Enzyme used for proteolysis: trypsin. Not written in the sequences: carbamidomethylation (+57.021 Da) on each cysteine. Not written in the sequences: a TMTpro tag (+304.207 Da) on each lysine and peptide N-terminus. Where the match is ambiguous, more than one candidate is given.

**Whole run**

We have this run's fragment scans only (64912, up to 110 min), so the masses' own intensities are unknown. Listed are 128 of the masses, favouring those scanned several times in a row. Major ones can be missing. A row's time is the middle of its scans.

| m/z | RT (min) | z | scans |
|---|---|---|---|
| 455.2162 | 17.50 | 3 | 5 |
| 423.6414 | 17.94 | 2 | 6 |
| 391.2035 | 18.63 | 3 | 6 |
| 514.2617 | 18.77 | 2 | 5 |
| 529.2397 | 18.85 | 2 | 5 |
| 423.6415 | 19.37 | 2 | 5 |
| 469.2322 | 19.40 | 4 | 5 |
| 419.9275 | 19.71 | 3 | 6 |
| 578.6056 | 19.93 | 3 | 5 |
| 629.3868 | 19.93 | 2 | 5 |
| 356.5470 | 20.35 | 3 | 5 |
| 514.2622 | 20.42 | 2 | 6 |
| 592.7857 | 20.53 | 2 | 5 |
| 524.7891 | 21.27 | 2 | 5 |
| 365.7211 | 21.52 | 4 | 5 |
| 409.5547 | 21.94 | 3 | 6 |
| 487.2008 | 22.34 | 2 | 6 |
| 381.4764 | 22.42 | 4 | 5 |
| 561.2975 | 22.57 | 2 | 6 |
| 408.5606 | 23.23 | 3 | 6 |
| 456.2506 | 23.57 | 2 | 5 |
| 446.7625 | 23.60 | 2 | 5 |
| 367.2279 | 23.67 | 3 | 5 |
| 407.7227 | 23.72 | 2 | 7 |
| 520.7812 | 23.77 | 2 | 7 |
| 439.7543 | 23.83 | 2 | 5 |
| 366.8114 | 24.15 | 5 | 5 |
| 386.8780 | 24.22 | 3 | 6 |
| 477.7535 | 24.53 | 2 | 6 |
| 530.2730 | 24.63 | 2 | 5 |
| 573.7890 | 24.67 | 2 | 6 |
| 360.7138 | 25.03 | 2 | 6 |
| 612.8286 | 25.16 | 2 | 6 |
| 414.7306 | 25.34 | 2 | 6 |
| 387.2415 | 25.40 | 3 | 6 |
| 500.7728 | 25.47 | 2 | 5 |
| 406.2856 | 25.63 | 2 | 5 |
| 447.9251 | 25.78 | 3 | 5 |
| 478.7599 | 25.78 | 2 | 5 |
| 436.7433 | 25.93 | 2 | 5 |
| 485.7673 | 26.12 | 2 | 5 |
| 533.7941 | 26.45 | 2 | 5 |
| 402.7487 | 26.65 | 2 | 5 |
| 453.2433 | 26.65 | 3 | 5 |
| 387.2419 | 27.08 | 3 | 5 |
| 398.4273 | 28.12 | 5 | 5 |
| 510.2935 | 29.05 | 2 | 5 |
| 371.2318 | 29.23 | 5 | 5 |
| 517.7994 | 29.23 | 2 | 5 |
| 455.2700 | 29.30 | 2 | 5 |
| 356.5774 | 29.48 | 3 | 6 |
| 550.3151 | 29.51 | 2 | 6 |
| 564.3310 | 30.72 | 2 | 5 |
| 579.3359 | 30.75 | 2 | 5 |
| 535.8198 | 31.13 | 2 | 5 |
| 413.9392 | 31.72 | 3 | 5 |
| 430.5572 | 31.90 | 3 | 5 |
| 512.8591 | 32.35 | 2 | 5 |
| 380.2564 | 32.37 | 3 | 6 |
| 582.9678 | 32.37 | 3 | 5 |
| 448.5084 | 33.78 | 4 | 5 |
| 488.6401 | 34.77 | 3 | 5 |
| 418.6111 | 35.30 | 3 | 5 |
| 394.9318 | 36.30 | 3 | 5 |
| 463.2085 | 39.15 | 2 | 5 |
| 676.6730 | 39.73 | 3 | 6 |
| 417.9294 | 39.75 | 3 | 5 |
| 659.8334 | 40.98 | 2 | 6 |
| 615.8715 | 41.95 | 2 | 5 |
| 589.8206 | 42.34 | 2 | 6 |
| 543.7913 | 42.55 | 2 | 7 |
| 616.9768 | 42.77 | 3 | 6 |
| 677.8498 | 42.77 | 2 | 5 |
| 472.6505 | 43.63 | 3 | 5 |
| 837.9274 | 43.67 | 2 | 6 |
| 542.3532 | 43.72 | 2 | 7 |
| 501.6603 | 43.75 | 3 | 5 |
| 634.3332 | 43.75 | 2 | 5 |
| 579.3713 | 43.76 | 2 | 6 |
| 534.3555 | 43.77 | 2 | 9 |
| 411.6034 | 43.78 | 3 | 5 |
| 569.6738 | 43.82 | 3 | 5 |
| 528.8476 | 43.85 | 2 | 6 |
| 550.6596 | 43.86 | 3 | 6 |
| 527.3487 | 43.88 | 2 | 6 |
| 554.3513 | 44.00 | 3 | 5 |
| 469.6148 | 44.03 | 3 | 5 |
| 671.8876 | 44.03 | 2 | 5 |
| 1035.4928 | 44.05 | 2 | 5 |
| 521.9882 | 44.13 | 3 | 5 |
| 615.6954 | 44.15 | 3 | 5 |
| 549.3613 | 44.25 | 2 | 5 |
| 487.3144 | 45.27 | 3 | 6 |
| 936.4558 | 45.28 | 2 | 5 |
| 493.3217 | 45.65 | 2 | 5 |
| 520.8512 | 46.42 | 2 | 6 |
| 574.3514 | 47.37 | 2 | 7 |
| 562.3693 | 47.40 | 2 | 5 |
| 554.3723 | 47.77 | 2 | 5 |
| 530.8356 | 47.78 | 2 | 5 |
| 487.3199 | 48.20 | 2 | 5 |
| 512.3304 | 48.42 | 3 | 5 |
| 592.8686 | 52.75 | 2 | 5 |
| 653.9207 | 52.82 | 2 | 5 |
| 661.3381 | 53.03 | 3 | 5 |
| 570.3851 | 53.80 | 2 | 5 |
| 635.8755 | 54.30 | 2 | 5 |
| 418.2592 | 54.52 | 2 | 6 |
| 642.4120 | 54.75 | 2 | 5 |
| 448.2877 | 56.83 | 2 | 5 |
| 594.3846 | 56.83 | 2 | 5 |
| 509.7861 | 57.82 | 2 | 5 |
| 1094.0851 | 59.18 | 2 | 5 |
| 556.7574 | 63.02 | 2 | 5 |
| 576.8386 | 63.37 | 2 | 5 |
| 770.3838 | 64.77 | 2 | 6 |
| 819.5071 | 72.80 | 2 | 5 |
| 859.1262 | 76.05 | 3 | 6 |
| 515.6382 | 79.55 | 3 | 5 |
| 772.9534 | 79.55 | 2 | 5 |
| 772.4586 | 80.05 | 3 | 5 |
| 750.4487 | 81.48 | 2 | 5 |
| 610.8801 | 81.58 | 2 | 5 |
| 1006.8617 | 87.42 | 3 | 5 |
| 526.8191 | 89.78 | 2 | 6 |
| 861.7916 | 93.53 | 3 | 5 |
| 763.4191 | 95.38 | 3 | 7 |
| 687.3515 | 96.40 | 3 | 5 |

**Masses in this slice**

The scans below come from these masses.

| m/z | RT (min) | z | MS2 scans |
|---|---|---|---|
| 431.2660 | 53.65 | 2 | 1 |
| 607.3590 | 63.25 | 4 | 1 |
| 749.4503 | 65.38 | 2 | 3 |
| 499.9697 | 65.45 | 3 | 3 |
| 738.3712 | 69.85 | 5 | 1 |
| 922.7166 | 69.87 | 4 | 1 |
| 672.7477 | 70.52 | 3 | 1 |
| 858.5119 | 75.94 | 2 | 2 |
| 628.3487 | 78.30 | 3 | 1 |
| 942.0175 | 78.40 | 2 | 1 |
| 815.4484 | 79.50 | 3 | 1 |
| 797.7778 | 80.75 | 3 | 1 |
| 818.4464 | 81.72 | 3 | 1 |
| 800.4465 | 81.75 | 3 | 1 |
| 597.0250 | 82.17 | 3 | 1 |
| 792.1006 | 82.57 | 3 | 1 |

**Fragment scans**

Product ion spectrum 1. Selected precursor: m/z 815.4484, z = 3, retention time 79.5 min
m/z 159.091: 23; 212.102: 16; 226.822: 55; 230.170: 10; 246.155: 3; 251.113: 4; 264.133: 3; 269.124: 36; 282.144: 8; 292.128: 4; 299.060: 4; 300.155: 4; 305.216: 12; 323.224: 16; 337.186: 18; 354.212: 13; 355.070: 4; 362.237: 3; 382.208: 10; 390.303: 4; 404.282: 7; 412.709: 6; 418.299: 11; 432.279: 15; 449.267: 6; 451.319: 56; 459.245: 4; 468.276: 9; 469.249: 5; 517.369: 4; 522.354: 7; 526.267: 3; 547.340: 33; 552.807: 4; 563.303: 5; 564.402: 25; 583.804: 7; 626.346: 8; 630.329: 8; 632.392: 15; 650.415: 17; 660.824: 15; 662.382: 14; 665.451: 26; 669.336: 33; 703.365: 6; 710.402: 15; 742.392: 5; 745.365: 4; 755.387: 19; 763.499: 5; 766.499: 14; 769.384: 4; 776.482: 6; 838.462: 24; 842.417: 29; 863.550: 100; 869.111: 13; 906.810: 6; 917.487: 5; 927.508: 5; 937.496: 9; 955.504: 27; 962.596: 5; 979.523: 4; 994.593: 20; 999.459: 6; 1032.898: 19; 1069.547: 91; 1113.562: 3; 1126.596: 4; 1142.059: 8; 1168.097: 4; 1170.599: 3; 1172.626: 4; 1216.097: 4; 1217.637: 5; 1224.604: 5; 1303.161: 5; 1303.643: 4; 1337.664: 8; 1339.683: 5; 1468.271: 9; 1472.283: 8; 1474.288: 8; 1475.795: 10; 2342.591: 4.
Ions assigned: NP internal = 212.102 | PNG internal = 269.124 | PTT-H2O internal = 282.144 | PTT internal = 300.155 | intact tag = 305.216 | PNGL internal = 382.208 | y5 2+ = 432.279 | y1 = 451.319 | b1 = 468.276 | y2 = 564.402 | b3 = 626.346 | y3 = 665.451 | b4 = 755.387 | y4 = 766.499 | b5 = 842.417 | y5 = 863.550 | a6 = 927.508 | b6-H2O = 937.496 | b6 = 955.504 | y6 = 994.593 | b7 = 1069.547 | b10 = 1337.664
Best candidate: YGTESLNPNGLMPTTLK [near certain]

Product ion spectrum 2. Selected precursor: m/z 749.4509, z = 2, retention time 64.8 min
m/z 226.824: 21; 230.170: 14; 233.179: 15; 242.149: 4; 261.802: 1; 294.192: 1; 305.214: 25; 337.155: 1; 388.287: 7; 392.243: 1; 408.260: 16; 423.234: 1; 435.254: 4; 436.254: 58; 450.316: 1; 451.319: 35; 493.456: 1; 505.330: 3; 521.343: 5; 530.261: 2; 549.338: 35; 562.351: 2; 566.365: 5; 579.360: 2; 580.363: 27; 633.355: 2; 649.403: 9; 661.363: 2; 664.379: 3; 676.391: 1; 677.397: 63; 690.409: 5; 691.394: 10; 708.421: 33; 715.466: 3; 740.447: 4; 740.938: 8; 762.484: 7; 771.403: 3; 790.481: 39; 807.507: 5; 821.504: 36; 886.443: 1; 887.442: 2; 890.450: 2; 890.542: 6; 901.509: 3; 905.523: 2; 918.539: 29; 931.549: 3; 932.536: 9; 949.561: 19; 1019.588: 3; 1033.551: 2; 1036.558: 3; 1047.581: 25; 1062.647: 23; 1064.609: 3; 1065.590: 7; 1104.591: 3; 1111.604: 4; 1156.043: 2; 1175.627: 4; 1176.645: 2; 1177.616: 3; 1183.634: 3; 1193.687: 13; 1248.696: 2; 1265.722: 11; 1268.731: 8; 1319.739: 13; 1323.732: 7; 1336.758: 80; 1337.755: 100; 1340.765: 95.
Ions assigned: LQ internal = 242.149 | intact tag = 305.214 | a1 = 408.260 | b1 = 436.254 | y1 = 451.319 | a2 = 521.343 | b2 = 549.338 | y2-H2O = 562.351 | y2 = 580.363 | a3 = 649.403 | b3 = 677.397 | y3-H2O = 690.409 | y3-NH3 = 691.394 | y3 = 708.421 | parent-H2O 2+ = 740.447 | parent-NH3 2+ = 740.938 | a4 = 762.484 | b4 = 790.481 | y4 = 821.504 | a5 = 890.542 | b5-NH3 = 901.509 | b5 = 918.539 | y5-H2O = 931.549 | y5-NH3 = 932.536 | y5 = 949.561 | a6 = 1019.588 | b6 = 1047.581 | y6 = 1062.647
Best candidate: MLQLQEK [near certain]

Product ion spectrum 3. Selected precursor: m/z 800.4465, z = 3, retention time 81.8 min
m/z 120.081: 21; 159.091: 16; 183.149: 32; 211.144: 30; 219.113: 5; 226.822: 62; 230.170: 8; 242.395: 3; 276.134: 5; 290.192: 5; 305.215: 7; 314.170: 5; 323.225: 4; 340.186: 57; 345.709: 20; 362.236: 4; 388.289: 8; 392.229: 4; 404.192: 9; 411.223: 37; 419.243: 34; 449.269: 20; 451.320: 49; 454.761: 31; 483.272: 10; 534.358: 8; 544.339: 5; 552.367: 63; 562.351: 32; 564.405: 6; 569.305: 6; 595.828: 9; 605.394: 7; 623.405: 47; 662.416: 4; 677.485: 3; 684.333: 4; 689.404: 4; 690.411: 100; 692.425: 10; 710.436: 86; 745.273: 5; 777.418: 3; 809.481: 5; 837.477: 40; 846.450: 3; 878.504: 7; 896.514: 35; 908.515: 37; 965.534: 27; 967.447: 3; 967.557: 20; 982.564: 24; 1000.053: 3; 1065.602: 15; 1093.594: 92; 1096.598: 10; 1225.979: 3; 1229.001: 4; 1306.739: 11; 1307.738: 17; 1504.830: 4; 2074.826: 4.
Ions assigned: imm(F) = 120.081 | imm(W) = 159.091 | PL-CO internal = 183.149 | PL internal = 211.144 | FA internal = 219.113 | QF internal = 276.134 | intact tag = 305.215 | LEA internal = 314.170 | PLE internal = 340.186 | b1 = 362.236 | QFAG internal = 404.192 | PLEA internal = 411.223 | b2 = 449.269 | y1 = 451.320 | a3 = 534.358 | b3-H2O = 544.339 | y2 = 552.367 | b3 = 562.351 | y3-H2O = 605.394 | y3 = 623.405 | a4 = 662.416 | PLEAWS internal = 684.333 | b4 = 690.411 | y4-H2O = 692.425 | y4 = 710.436 | a5 = 809.481 | b5 = 837.477 | y13-H2O 2+ = 846.450 | y5-H2O = 878.504 | y5 = 896.514 | b6 = 908.515 | b7 = 965.534 | y6 = 967.557 | a8 = 1065.602 | b8 = 1093.594 | y7 = 1096.598 | y9 = 1306.739 | y9 iso1 = 1307.738
Best candidate: GSIQFAGQPLEAWSATK [near certain]

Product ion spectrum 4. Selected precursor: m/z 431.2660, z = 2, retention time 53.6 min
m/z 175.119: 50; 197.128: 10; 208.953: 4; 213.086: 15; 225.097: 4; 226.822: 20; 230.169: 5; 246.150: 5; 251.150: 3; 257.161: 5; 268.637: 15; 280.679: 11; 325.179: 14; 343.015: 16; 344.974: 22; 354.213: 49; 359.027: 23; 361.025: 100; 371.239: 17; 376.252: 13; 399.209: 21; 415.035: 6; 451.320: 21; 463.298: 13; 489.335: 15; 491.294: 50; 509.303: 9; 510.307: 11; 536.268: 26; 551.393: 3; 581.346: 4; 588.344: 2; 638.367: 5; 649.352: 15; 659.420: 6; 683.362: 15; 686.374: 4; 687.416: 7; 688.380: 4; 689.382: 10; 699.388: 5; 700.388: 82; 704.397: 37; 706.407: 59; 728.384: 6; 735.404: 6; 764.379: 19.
Ions assigned: no assignments
Best candidate: none found

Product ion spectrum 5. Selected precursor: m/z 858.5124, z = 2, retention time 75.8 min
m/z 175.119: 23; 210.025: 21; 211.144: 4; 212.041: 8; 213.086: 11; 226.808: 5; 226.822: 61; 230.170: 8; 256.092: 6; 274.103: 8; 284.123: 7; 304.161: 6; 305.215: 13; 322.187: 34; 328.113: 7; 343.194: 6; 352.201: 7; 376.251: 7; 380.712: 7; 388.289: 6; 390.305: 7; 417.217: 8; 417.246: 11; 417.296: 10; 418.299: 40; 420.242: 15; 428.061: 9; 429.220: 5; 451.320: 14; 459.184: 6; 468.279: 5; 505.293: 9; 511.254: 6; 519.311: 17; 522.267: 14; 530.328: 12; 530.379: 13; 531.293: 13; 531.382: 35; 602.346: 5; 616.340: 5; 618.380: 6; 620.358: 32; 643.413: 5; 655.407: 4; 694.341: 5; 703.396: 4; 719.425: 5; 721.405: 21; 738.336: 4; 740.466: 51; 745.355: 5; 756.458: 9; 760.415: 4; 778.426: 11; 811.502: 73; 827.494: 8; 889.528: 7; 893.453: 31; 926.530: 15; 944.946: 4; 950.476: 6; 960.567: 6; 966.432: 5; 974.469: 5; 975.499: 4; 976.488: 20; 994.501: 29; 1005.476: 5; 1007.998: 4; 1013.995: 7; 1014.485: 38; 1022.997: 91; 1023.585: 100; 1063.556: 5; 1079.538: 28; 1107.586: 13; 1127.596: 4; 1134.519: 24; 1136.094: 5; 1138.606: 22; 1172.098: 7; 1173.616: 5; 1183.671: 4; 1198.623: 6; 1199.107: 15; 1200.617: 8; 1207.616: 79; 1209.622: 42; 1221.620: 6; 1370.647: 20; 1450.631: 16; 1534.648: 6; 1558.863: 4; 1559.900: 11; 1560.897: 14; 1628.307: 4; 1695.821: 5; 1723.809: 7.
Ions assigned: intact tag = 305.215 | b1 = 376.251 | y1 = 451.320 | b2 = 505.293 | b3 = 618.380 | y3 = 655.407 | b4 = 719.425 | y4 = 756.458 | y5 = 827.494 | b6 = 889.528 | b7 = 960.567
Best candidate: AEITGLATGFK [very likely]
Probable co-eluting peptide: LIPPSQTFPRPAPMSEAEFR (3+, m/z 859.13): y1 = 175.119 | y2 = 322.187 | y4 = 522.267 | b2 = 531.382 | y6 = 738.336 | y8 = 966.432 | y10 = 1134.519

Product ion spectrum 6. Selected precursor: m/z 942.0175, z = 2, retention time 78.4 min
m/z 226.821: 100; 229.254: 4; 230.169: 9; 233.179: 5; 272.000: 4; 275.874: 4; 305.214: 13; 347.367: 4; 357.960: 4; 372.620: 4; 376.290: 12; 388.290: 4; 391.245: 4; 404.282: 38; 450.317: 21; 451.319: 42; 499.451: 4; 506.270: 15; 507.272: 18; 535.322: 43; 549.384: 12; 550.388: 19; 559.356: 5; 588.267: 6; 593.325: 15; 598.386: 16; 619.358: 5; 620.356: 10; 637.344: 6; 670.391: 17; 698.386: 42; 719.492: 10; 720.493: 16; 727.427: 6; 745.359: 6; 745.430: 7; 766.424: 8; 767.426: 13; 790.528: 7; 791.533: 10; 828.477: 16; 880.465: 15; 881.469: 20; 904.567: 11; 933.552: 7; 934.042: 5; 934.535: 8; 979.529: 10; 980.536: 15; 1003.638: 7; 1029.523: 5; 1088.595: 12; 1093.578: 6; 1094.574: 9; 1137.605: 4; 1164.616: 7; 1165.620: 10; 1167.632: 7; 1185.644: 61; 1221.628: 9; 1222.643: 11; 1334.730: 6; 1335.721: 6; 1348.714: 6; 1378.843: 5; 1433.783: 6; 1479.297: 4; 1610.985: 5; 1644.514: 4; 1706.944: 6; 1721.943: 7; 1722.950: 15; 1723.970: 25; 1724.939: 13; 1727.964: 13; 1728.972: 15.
Ions assigned: intact tag = 305.214 | a1 = 376.290 | b1 = 404.282 | y1 = 451.319 | b2 = 535.322 | PPYTE internal = 588.267 | y7 2+ = 593.325 | y2 = 598.386 | a3 = 670.391 | b3 = 698.386 | y3 = 727.427 | y4 = 828.477 | y6 = 1088.595 | y7-H2O = 1167.632 | y7 = 1185.644 | y8 = 1348.714
Best candidate: VMYPPYTEFK [near certain]

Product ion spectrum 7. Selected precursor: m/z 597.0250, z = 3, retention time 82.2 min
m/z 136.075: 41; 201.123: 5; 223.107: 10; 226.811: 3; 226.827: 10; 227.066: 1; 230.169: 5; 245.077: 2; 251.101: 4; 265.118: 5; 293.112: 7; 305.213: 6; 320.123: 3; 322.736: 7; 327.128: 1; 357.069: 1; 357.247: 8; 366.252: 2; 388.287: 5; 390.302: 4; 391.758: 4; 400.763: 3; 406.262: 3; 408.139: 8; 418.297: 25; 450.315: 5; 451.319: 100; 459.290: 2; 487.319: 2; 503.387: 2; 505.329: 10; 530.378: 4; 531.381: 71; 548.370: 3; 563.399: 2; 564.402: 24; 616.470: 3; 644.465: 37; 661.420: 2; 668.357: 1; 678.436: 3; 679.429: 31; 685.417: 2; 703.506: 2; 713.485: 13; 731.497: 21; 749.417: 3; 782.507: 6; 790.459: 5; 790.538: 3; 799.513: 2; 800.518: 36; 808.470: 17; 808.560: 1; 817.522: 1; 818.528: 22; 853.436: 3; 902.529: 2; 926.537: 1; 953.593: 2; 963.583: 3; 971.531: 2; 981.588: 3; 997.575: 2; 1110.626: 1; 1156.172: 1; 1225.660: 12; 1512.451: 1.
Ions assigned: imm(Y) = 136.075 | IS internal = 201.123 | SY-CO internal = 223.107 | ED-H2O internal = 227.066 | ED internal = 245.077 | SY internal = 251.101 | YE-CO internal = 265.118 | YE internal = 293.112 | intact tag = 305.213 | a1 = 390.302 | YED internal = 408.139 | b1 = 418.297 | y1 = 451.319 | a2 = 503.387 | b2 = 531.381 | y2 = 564.402 | a3 = 616.470 | b3 = 644.465 | y3-H2O = 661.420 | y3 = 679.429 | a4 = 703.506 | b4-H2O = 713.485 | b4 = 731.497 | y4-H2O = 790.459 | a5 = 790.538 | b5-H2O = 800.518 | y4 = 808.470 | b5 = 818.528 | a6 = 953.593 | b6-H2O = 963.583 | y5 = 971.531 | b6 = 981.588 | b7 = 1110.626 | b8 = 1225.660
Best candidate: LLISSYEDIK [near certain]

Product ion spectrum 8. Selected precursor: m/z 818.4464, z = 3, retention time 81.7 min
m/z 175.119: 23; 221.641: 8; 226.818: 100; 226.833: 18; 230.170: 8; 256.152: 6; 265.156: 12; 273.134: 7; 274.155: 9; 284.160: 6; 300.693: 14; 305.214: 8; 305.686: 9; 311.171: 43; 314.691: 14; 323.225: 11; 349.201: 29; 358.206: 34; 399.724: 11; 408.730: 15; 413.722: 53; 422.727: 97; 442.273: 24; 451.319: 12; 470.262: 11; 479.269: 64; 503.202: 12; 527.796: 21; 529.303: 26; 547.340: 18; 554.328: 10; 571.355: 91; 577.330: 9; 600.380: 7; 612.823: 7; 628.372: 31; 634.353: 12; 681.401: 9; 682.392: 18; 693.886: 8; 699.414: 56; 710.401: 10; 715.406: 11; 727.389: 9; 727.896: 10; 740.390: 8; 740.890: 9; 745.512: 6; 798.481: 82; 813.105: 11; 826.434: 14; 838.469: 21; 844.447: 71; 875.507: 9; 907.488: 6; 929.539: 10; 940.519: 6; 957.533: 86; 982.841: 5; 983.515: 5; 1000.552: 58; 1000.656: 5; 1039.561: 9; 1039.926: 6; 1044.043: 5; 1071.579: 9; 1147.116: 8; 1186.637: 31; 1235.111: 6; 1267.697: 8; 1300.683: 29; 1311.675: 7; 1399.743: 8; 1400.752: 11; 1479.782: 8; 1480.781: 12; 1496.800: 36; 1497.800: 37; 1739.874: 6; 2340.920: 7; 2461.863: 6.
Ions assigned: y1 = 175.119 | b1 2+ = 221.641 | b2-H2O 2+ = 256.152 | b2 2+ = 265.156 | PSV internal = 284.160 | intact tag = 305.214 | b3-H2O 2+ = 305.686 | PVN internal = 311.171 | b3 2+ = 314.691 | b4-H2O 2+ = 349.201 | b4 2+ = 358.206 | b5-H2O 2+ = 413.722 | b5 2+ = 422.727 | b1 = 442.273 | b6-H2O 2+ = 470.262 | b6 2+ = 479.269 | NWW(ox) internal = 503.202 | b7 2+ = 527.796 | b2 = 529.303 | y5-NH3 = 554.328 | y5 = 571.355 | b8 2+ = 577.330 | a3 = 600.380 | b3 = 628.372 | b9 2+ = 634.353 | y6-H2O = 681.401 | y6-NH3 = 682.392 | y6 = 699.414 | b4 = 715.406 | b10 2+ = 727.389 | b10 2+ iso1 = 727.896 | y12-NH3 2+ = 740.390 | y12-NH3 2+ iso1 = 740.890 | y7 = 798.481 | b5-H2O = 826.434 | b5 = 844.447 | a6 = 929.539 | b6 = 957.533 | y8 = 1000.552 | y9 = 1186.637 | b9 = 1267.697 | y10 = 1300.683 | y11 = 1399.743 | y11 iso1 = 1400.752 | y12-NH3 = 1479.782 | y12-NH3 iso1 = 1480.781 | y12 = 1496.800 | y12 iso1 = 1497.800
Best candidate: HSVSELPVNWW(ox)VQPSVIR [very likely]

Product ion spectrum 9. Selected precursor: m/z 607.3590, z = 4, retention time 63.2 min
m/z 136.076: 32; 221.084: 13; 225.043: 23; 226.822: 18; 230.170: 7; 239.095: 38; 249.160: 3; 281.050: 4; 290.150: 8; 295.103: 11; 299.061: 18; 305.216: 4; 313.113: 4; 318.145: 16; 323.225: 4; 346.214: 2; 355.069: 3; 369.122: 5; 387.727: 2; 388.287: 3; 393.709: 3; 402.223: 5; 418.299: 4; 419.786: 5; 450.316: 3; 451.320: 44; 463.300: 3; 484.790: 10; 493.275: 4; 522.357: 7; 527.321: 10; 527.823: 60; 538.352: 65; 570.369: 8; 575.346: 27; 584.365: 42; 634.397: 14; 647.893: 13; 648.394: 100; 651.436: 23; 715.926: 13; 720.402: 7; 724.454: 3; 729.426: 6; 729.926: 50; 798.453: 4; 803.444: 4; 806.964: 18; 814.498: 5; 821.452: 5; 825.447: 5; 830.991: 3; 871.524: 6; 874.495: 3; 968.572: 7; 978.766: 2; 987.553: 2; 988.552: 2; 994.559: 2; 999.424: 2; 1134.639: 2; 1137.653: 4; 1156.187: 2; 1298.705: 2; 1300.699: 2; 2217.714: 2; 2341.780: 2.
Ions assigned: imm(Y) = 136.076 | intact tag = 305.216 | YPG internal = 318.145 | b2 2+ = 419.786 | y1 = 451.320 | b3 2+ = 463.300 | y6 2+ = 484.790 | b4 2+ = 527.823 | y2 = 538.352 | b5 2+ = 584.365 | b6 2+ = 648.394 | y3 = 651.436 | b7 2+ = 729.926 | b9-NH3 2+ = 798.453 | b9 2+ = 806.964 | y4 = 814.498 | y5 = 871.524 | y6 = 968.572 | b12 2+ = 988.552
Best candidate: TKSEIQYPGYLSK [near certain]

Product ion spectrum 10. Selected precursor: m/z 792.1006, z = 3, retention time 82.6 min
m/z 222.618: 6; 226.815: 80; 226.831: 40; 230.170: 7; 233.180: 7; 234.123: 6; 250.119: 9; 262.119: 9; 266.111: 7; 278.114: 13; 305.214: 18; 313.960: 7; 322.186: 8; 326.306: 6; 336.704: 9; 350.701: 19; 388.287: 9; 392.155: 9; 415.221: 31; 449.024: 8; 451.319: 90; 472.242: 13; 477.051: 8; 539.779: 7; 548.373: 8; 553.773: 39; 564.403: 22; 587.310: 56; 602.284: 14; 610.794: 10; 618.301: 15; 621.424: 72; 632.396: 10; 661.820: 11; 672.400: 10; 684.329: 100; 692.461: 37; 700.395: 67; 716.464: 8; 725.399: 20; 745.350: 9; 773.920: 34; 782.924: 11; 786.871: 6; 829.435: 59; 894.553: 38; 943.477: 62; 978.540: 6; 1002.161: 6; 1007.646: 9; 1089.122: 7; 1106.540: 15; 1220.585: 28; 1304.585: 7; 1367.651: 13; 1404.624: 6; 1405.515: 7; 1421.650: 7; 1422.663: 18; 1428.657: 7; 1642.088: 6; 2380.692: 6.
Ions assigned: NF-CO internal = 234.123 | NY-CO internal = 250.119 | NF internal = 262.119 | NY internal = 278.114 | intact tag = 305.214 | NYN internal = 392.155 | y1 = 451.319 | y2 = 564.403 | b4 = 587.310 | y3 = 621.424 | a5 = 672.400 | y4 = 692.461 | b5 = 700.395 | b6 = 829.435 | y6 = 894.553 | b7 = 943.477 | y7 = 1007.646 | b8 = 1106.540 | b9 = 1220.585 | b10 = 1367.651
Best candidate: N(-nh3)GAGIENYNFITTAGLK [likely]

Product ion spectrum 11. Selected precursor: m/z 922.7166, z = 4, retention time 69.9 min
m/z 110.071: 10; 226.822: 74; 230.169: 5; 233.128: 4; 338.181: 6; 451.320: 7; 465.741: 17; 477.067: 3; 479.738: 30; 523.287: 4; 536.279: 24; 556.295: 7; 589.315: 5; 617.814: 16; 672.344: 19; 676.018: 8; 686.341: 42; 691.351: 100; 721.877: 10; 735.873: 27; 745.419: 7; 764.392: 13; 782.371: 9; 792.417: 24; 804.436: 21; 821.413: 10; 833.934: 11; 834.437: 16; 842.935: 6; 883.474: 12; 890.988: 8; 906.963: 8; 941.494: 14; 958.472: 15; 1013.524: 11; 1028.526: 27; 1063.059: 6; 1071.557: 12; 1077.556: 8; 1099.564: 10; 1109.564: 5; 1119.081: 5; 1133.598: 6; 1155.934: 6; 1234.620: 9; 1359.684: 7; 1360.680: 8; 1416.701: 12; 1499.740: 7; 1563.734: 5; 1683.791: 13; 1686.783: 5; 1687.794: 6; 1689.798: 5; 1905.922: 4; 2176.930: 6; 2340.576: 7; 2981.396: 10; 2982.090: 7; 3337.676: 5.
Ions assigned: imm(H) = 110.071 | y2 = 338.181 | b6 2+ = 479.738 | b7 2+ = 536.279 | b8 2+ = 617.814 | b16 3+ = 676.018 | b9 2+ = 686.341 | y5 = 691.351 | b10 2+ = 735.873 | b4 = 764.392 | y13 2+ = 782.371 | b11 2+ = 792.417 | y6 = 804.436 | b5 = 821.413 | b12-H2O 2+ = 833.934 | b12-H2O 2+ iso1 = 834.437 | b12 2+ = 842.935 | b13-H2O 2+ = 883.474 | y7 = 941.494 | b6 = 958.472 | b16 2+ = 1013.524 | y8 = 1028.526 | b17 2+ = 1063.059 | b7 = 1071.557 | y20-CH4SO 2+ = 1077.556 | y9 = 1099.564 | y20 2+ = 1109.564 | b8 = 1234.620 | y11 = 1359.684 | y11 iso1 = 1360.680 | y12 = 1416.701 | y13-CH4SO = 1499.740 | y13 = 1563.734
Best candidate: GWTDGHLYHVITVGQGVM(ox)GPYASHIPQQYR [near certain]

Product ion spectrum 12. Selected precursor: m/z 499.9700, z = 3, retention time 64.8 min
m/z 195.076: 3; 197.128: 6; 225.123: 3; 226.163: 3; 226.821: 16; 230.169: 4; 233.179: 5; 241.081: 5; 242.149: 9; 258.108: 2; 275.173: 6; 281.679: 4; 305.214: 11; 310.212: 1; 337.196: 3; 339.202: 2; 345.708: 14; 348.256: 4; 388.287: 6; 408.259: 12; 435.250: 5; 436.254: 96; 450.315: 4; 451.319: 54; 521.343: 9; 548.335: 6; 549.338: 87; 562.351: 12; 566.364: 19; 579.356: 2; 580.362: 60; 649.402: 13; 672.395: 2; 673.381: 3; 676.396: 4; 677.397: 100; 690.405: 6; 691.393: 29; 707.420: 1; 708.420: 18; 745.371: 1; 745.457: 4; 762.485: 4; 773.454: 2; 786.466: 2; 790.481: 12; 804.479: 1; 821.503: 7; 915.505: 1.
Same neutral mass as scan 2, in a different charge state and at about the same time. Shared peaks include that scan's b1, b2, b3, b4, y1, y2, y3 and y4.
Ions assigned: y1 2+ = 226.163 | LQ internal = 242.149 | QE internal = 258.108 | y2-H2O 2+ = 281.679 | intact tag = 305.214 | y3-H2O 2+ = 345.708 | a1 = 408.259 | b1 = 436.254 | y1 = 451.319 | a2 = 521.343 | b2 = 549.338 | y2-H2O = 562.351 | y2 = 580.362 | a3 = 649.402 | b3 = 677.397 | y3-H2O = 690.405 | y3-NH3 = 691.393 | y3 = 708.420 | a4 = 762.485 | b4-NH3 = 773.454 | b4 = 790.481 | y4-NH3 = 804.479 | y4 = 821.503
Best candidate: MLQLQEK [near certain]

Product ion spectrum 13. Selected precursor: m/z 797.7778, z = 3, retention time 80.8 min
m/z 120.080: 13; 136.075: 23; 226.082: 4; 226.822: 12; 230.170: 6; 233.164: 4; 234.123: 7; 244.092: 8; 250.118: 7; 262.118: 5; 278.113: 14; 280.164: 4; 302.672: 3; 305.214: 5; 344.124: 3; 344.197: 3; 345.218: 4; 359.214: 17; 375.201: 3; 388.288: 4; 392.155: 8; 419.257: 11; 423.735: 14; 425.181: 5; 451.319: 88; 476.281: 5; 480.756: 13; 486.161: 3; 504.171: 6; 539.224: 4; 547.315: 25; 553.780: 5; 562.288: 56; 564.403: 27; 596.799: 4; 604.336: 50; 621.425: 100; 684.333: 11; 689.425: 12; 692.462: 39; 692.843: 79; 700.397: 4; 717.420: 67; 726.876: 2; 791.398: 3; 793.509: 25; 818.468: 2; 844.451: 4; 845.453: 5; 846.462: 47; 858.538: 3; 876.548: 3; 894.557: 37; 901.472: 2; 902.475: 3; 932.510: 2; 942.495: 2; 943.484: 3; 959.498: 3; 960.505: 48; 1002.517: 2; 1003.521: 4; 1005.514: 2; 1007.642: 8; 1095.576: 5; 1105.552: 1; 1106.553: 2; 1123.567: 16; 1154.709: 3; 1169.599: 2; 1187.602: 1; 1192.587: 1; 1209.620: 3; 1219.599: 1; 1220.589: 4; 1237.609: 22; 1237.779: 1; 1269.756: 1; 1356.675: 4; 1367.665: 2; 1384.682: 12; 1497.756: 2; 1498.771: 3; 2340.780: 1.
Ions assigned: imm(F) = 120.080 | imm(Y) = 136.075 | EN-H2O internal = 226.082 | NF-CO internal = 234.123 | EN internal = 244.092 | NY-CO internal = 250.118 | NF internal = 262.118 | NY internal = 278.113 | intact tag = 305.214 | NFI internal = 375.201 | NYN internal = 392.155 | b1 = 419.257 | YNF internal = 425.181 | y1 = 451.319 | b2 = 476.281 | NYNF internal = 539.224 | b3 = 547.315 | y2 = 564.403 | b4 = 604.336 | y3 = 621.425 | a5 = 689.425 | y4 = 692.462 | b5-NH3 = 700.397 | b5 = 717.420 | y5 = 793.509 | a6 = 818.468 | b6 = 846.462 | y6-H2O = 876.548 | y6 = 894.557 | a7 = 932.510 | b7-H2O = 942.495 | b7-NH3 = 943.484 | b7 = 960.505 | y7 = 1007.642 | a8 = 1095.576 | b8-H2O = 1105.552 | b8 = 1123.567 | y8 = 1154.709 | a9 = 1209.620 | b9-H2O = 1219.599 | b9-NH3 = 1220.589 | b9 = 1237.609 | b10-NH3 = 1367.665 | b10 = 1384.682 | b11 = 1497.756 | b11 iso1 = 1498.771
Best candidate: NGAGIENYNFITTAGLK [near certain]

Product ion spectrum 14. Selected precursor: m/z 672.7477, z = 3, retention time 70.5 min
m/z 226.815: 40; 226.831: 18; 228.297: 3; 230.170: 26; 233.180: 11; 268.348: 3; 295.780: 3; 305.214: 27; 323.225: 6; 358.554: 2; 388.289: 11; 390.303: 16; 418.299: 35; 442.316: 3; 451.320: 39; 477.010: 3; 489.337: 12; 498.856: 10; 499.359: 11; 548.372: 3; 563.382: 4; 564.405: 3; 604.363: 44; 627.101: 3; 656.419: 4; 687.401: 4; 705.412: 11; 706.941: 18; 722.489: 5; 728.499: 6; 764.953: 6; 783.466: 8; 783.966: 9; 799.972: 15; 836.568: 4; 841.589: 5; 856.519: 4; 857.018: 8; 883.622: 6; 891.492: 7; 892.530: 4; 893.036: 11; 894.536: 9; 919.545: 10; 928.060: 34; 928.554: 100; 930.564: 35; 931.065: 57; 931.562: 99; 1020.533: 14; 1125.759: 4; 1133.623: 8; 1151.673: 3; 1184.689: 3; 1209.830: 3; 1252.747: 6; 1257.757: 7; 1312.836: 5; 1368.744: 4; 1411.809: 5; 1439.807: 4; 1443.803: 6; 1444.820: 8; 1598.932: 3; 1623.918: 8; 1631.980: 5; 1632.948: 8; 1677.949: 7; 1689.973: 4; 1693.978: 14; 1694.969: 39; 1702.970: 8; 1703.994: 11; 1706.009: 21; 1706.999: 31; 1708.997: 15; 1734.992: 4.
Ions assigned: intact tag = 305.214 | a1 = 390.303 | b1 = 418.299 | y2 2+ = 442.316 | y1 = 451.320 | b2 = 489.337 | y3 2+ = 498.856 | y3 2+ iso1 = 499.359 | y4 2+ = 563.382 | b3 = 604.363 | y5 2+ = 656.419 | b4-H2O = 687.401 | b4 = 705.412 | y6 2+ = 706.941 | b8 2+ = 783.466 | b8 2+ iso1 = 783.966 | y8 2+ = 799.972 | y2 = 883.622 | b5 = 891.492 | b6 = 1020.533 | y4 = 1125.759 | b7 = 1133.623 | y8 = 1598.932
Best candidate: IADTWELKK [near certain]

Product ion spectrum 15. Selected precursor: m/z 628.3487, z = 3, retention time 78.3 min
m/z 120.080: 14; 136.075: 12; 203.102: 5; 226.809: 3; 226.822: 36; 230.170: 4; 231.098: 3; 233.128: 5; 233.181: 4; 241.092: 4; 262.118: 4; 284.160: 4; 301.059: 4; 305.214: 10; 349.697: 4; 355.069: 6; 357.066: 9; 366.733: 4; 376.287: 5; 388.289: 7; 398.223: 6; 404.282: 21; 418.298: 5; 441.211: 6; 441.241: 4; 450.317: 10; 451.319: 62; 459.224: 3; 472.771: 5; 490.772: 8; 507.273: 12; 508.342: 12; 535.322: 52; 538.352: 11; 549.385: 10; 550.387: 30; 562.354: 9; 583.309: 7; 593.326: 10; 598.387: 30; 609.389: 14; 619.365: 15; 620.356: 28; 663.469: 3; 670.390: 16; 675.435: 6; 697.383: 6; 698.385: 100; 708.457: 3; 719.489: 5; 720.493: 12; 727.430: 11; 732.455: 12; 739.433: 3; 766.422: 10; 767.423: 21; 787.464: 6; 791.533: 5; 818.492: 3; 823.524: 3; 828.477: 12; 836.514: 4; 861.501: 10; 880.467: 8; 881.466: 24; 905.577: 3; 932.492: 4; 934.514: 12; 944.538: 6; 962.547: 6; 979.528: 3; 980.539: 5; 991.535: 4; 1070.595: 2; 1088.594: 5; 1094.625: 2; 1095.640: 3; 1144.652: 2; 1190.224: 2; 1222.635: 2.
Same neutral mass as scan 6, at another charge and at about the same time. Recurring here: scan 6's b2, b3, y1, y2, y3, y4, y6 and y7 2+.
Ions assigned: imm(F) = 120.080 | imm(Y) = 136.075 | TE-CO internal = 203.102 | TE internal = 231.098 | intact tag = 305.214 | a1 = 376.287 | b1 = 404.282 | y1 = 451.319 | PPYT internal = 459.224 | b2 = 535.322 | y7 2+ = 593.326 | y2 = 598.387 | a3 = 670.390 | b3 = 698.385 | y3 = 727.430 | y4 = 828.477 | y5 = 991.535 | y6 = 1088.594
Best candidate: VMYPPYTEFK [near certain]
Probable co-eluting peptide: SDLFNVNAGIVK (3+, m/z 629.04): b2 = 507.273 | y2 = 550.387 | b3 = 620.356 | y3 = 663.469 | y4 = 720.493 | b4 = 767.423 | y5 = 791.533 | b5 = 881.466 | y6 = 905.577 | b6 = 980.539 | b9 = 1222.635

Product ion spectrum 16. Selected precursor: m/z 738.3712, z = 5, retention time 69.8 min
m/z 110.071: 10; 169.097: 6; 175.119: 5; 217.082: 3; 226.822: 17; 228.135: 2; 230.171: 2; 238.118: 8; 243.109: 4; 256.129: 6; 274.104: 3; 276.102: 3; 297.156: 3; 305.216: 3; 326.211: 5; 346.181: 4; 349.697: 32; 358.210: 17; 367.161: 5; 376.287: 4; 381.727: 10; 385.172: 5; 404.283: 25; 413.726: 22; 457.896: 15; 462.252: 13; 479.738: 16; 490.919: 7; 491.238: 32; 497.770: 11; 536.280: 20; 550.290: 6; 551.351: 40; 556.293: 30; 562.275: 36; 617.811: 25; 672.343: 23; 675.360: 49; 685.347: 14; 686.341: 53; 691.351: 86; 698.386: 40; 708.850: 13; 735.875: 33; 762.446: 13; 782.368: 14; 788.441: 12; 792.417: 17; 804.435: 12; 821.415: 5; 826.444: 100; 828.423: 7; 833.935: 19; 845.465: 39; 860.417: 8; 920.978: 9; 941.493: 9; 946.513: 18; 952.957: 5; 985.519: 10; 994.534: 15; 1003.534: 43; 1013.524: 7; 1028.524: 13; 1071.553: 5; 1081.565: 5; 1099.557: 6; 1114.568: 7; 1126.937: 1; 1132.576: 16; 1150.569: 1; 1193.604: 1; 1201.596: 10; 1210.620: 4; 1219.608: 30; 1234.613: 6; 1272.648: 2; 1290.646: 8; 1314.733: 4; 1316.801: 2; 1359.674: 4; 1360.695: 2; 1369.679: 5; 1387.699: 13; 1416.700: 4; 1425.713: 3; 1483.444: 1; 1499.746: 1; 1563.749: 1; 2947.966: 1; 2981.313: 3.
The same neutral mass as scan 11, in a different charge state and at about the same time. Recurring here: that scan's y5, y6, y7, y8, y9, y11, y12 and y13 2+.
Ions assigned: imm(H) = 110.071 | y1 = 175.119 | GQG internal = 243.109 | TDG internal = 274.104 | intact tag = 305.216 | y5 2+ = 346.181 | b9 3+ = 457.896 | b6 2+ = 479.738 | b10 3+ = 490.919 | b7 2+ = 536.280 | y9 2+ = 550.290 | b8 2+ = 617.811 | b9 2+ = 686.341 | y5 = 691.351 | y12 2+ = 708.850 | b10 2+ = 735.875 | y13 2+ = 782.368 | b11 2+ = 792.417 | y6 = 804.435 | b5 = 821.415 | b12-H2O 2+ = 833.935 | y15 2+ = 860.417 | b14 2+ = 920.978 | y7 = 941.493 | y17 2+ = 952.957 | b16 2+ = 1013.524 | y8 = 1028.524 | b7 = 1071.553 | y9 = 1099.557 | y21-NH3 2+ = 1150.569 | b8 = 1234.613 | y11 = 1359.674 | y12 = 1416.700 | y25-NH3 2+ = 1425.713 | y13-CH4SO = 1499.746
Best candidate: GWTDGHLYHVITVGQGVM(ox)GPYASHIPQQYR [near certain]
Probable co-eluting peptide: VFM(ox)QPASEGTGIIAGGAMR (3+, m/z 738.38): y5 = 491.238 | b2 = 551.351 | y6 = 562.275 | y7 = 675.360 | b3 = 698.386 | y8 = 788.441 | b4 = 826.444 | y9 = 845.465 | y10 = 946.513 | b6 = 994.534 | y11 = 1003.534 | b7 = 1081.565 | y12 = 1132.576 | y13 = 1219.608 | y14 = 1290.646 | y15 = 1387.699

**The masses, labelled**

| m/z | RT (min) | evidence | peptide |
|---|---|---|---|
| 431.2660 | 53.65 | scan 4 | unknown |
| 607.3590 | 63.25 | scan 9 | TKSEIQYPGYLSK |
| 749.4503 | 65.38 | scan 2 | MLQLQEK |
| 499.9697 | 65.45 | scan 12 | MLQLQEK |
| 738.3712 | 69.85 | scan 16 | GWTDGHLYHVITVGQGVM(ox)GPYASHIPQQYR |
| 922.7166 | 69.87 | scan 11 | GWTDGHLYHVITVGQGVM(ox)GPYASHIPQQYR |
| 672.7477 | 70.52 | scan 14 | IADTWELKK |
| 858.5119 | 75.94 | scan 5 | AEITGLATGFK |
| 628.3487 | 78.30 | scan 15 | VMYPPYTEFK |
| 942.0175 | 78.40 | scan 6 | VMYPPYTEFK |
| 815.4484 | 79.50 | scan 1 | YGTESLNPNGLMPTTLK |
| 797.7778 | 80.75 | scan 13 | NGAGIENYNFITTAGLK |
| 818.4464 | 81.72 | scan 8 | HSVSELPVNWW(ox)VQPSVIR |
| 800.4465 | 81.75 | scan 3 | GSIQFAGQPLEAWSATK |
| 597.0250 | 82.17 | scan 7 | LLISSYEDIK |
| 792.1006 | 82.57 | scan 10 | N(-nh3)GAGIENYNFITTAGLK (uncertain) |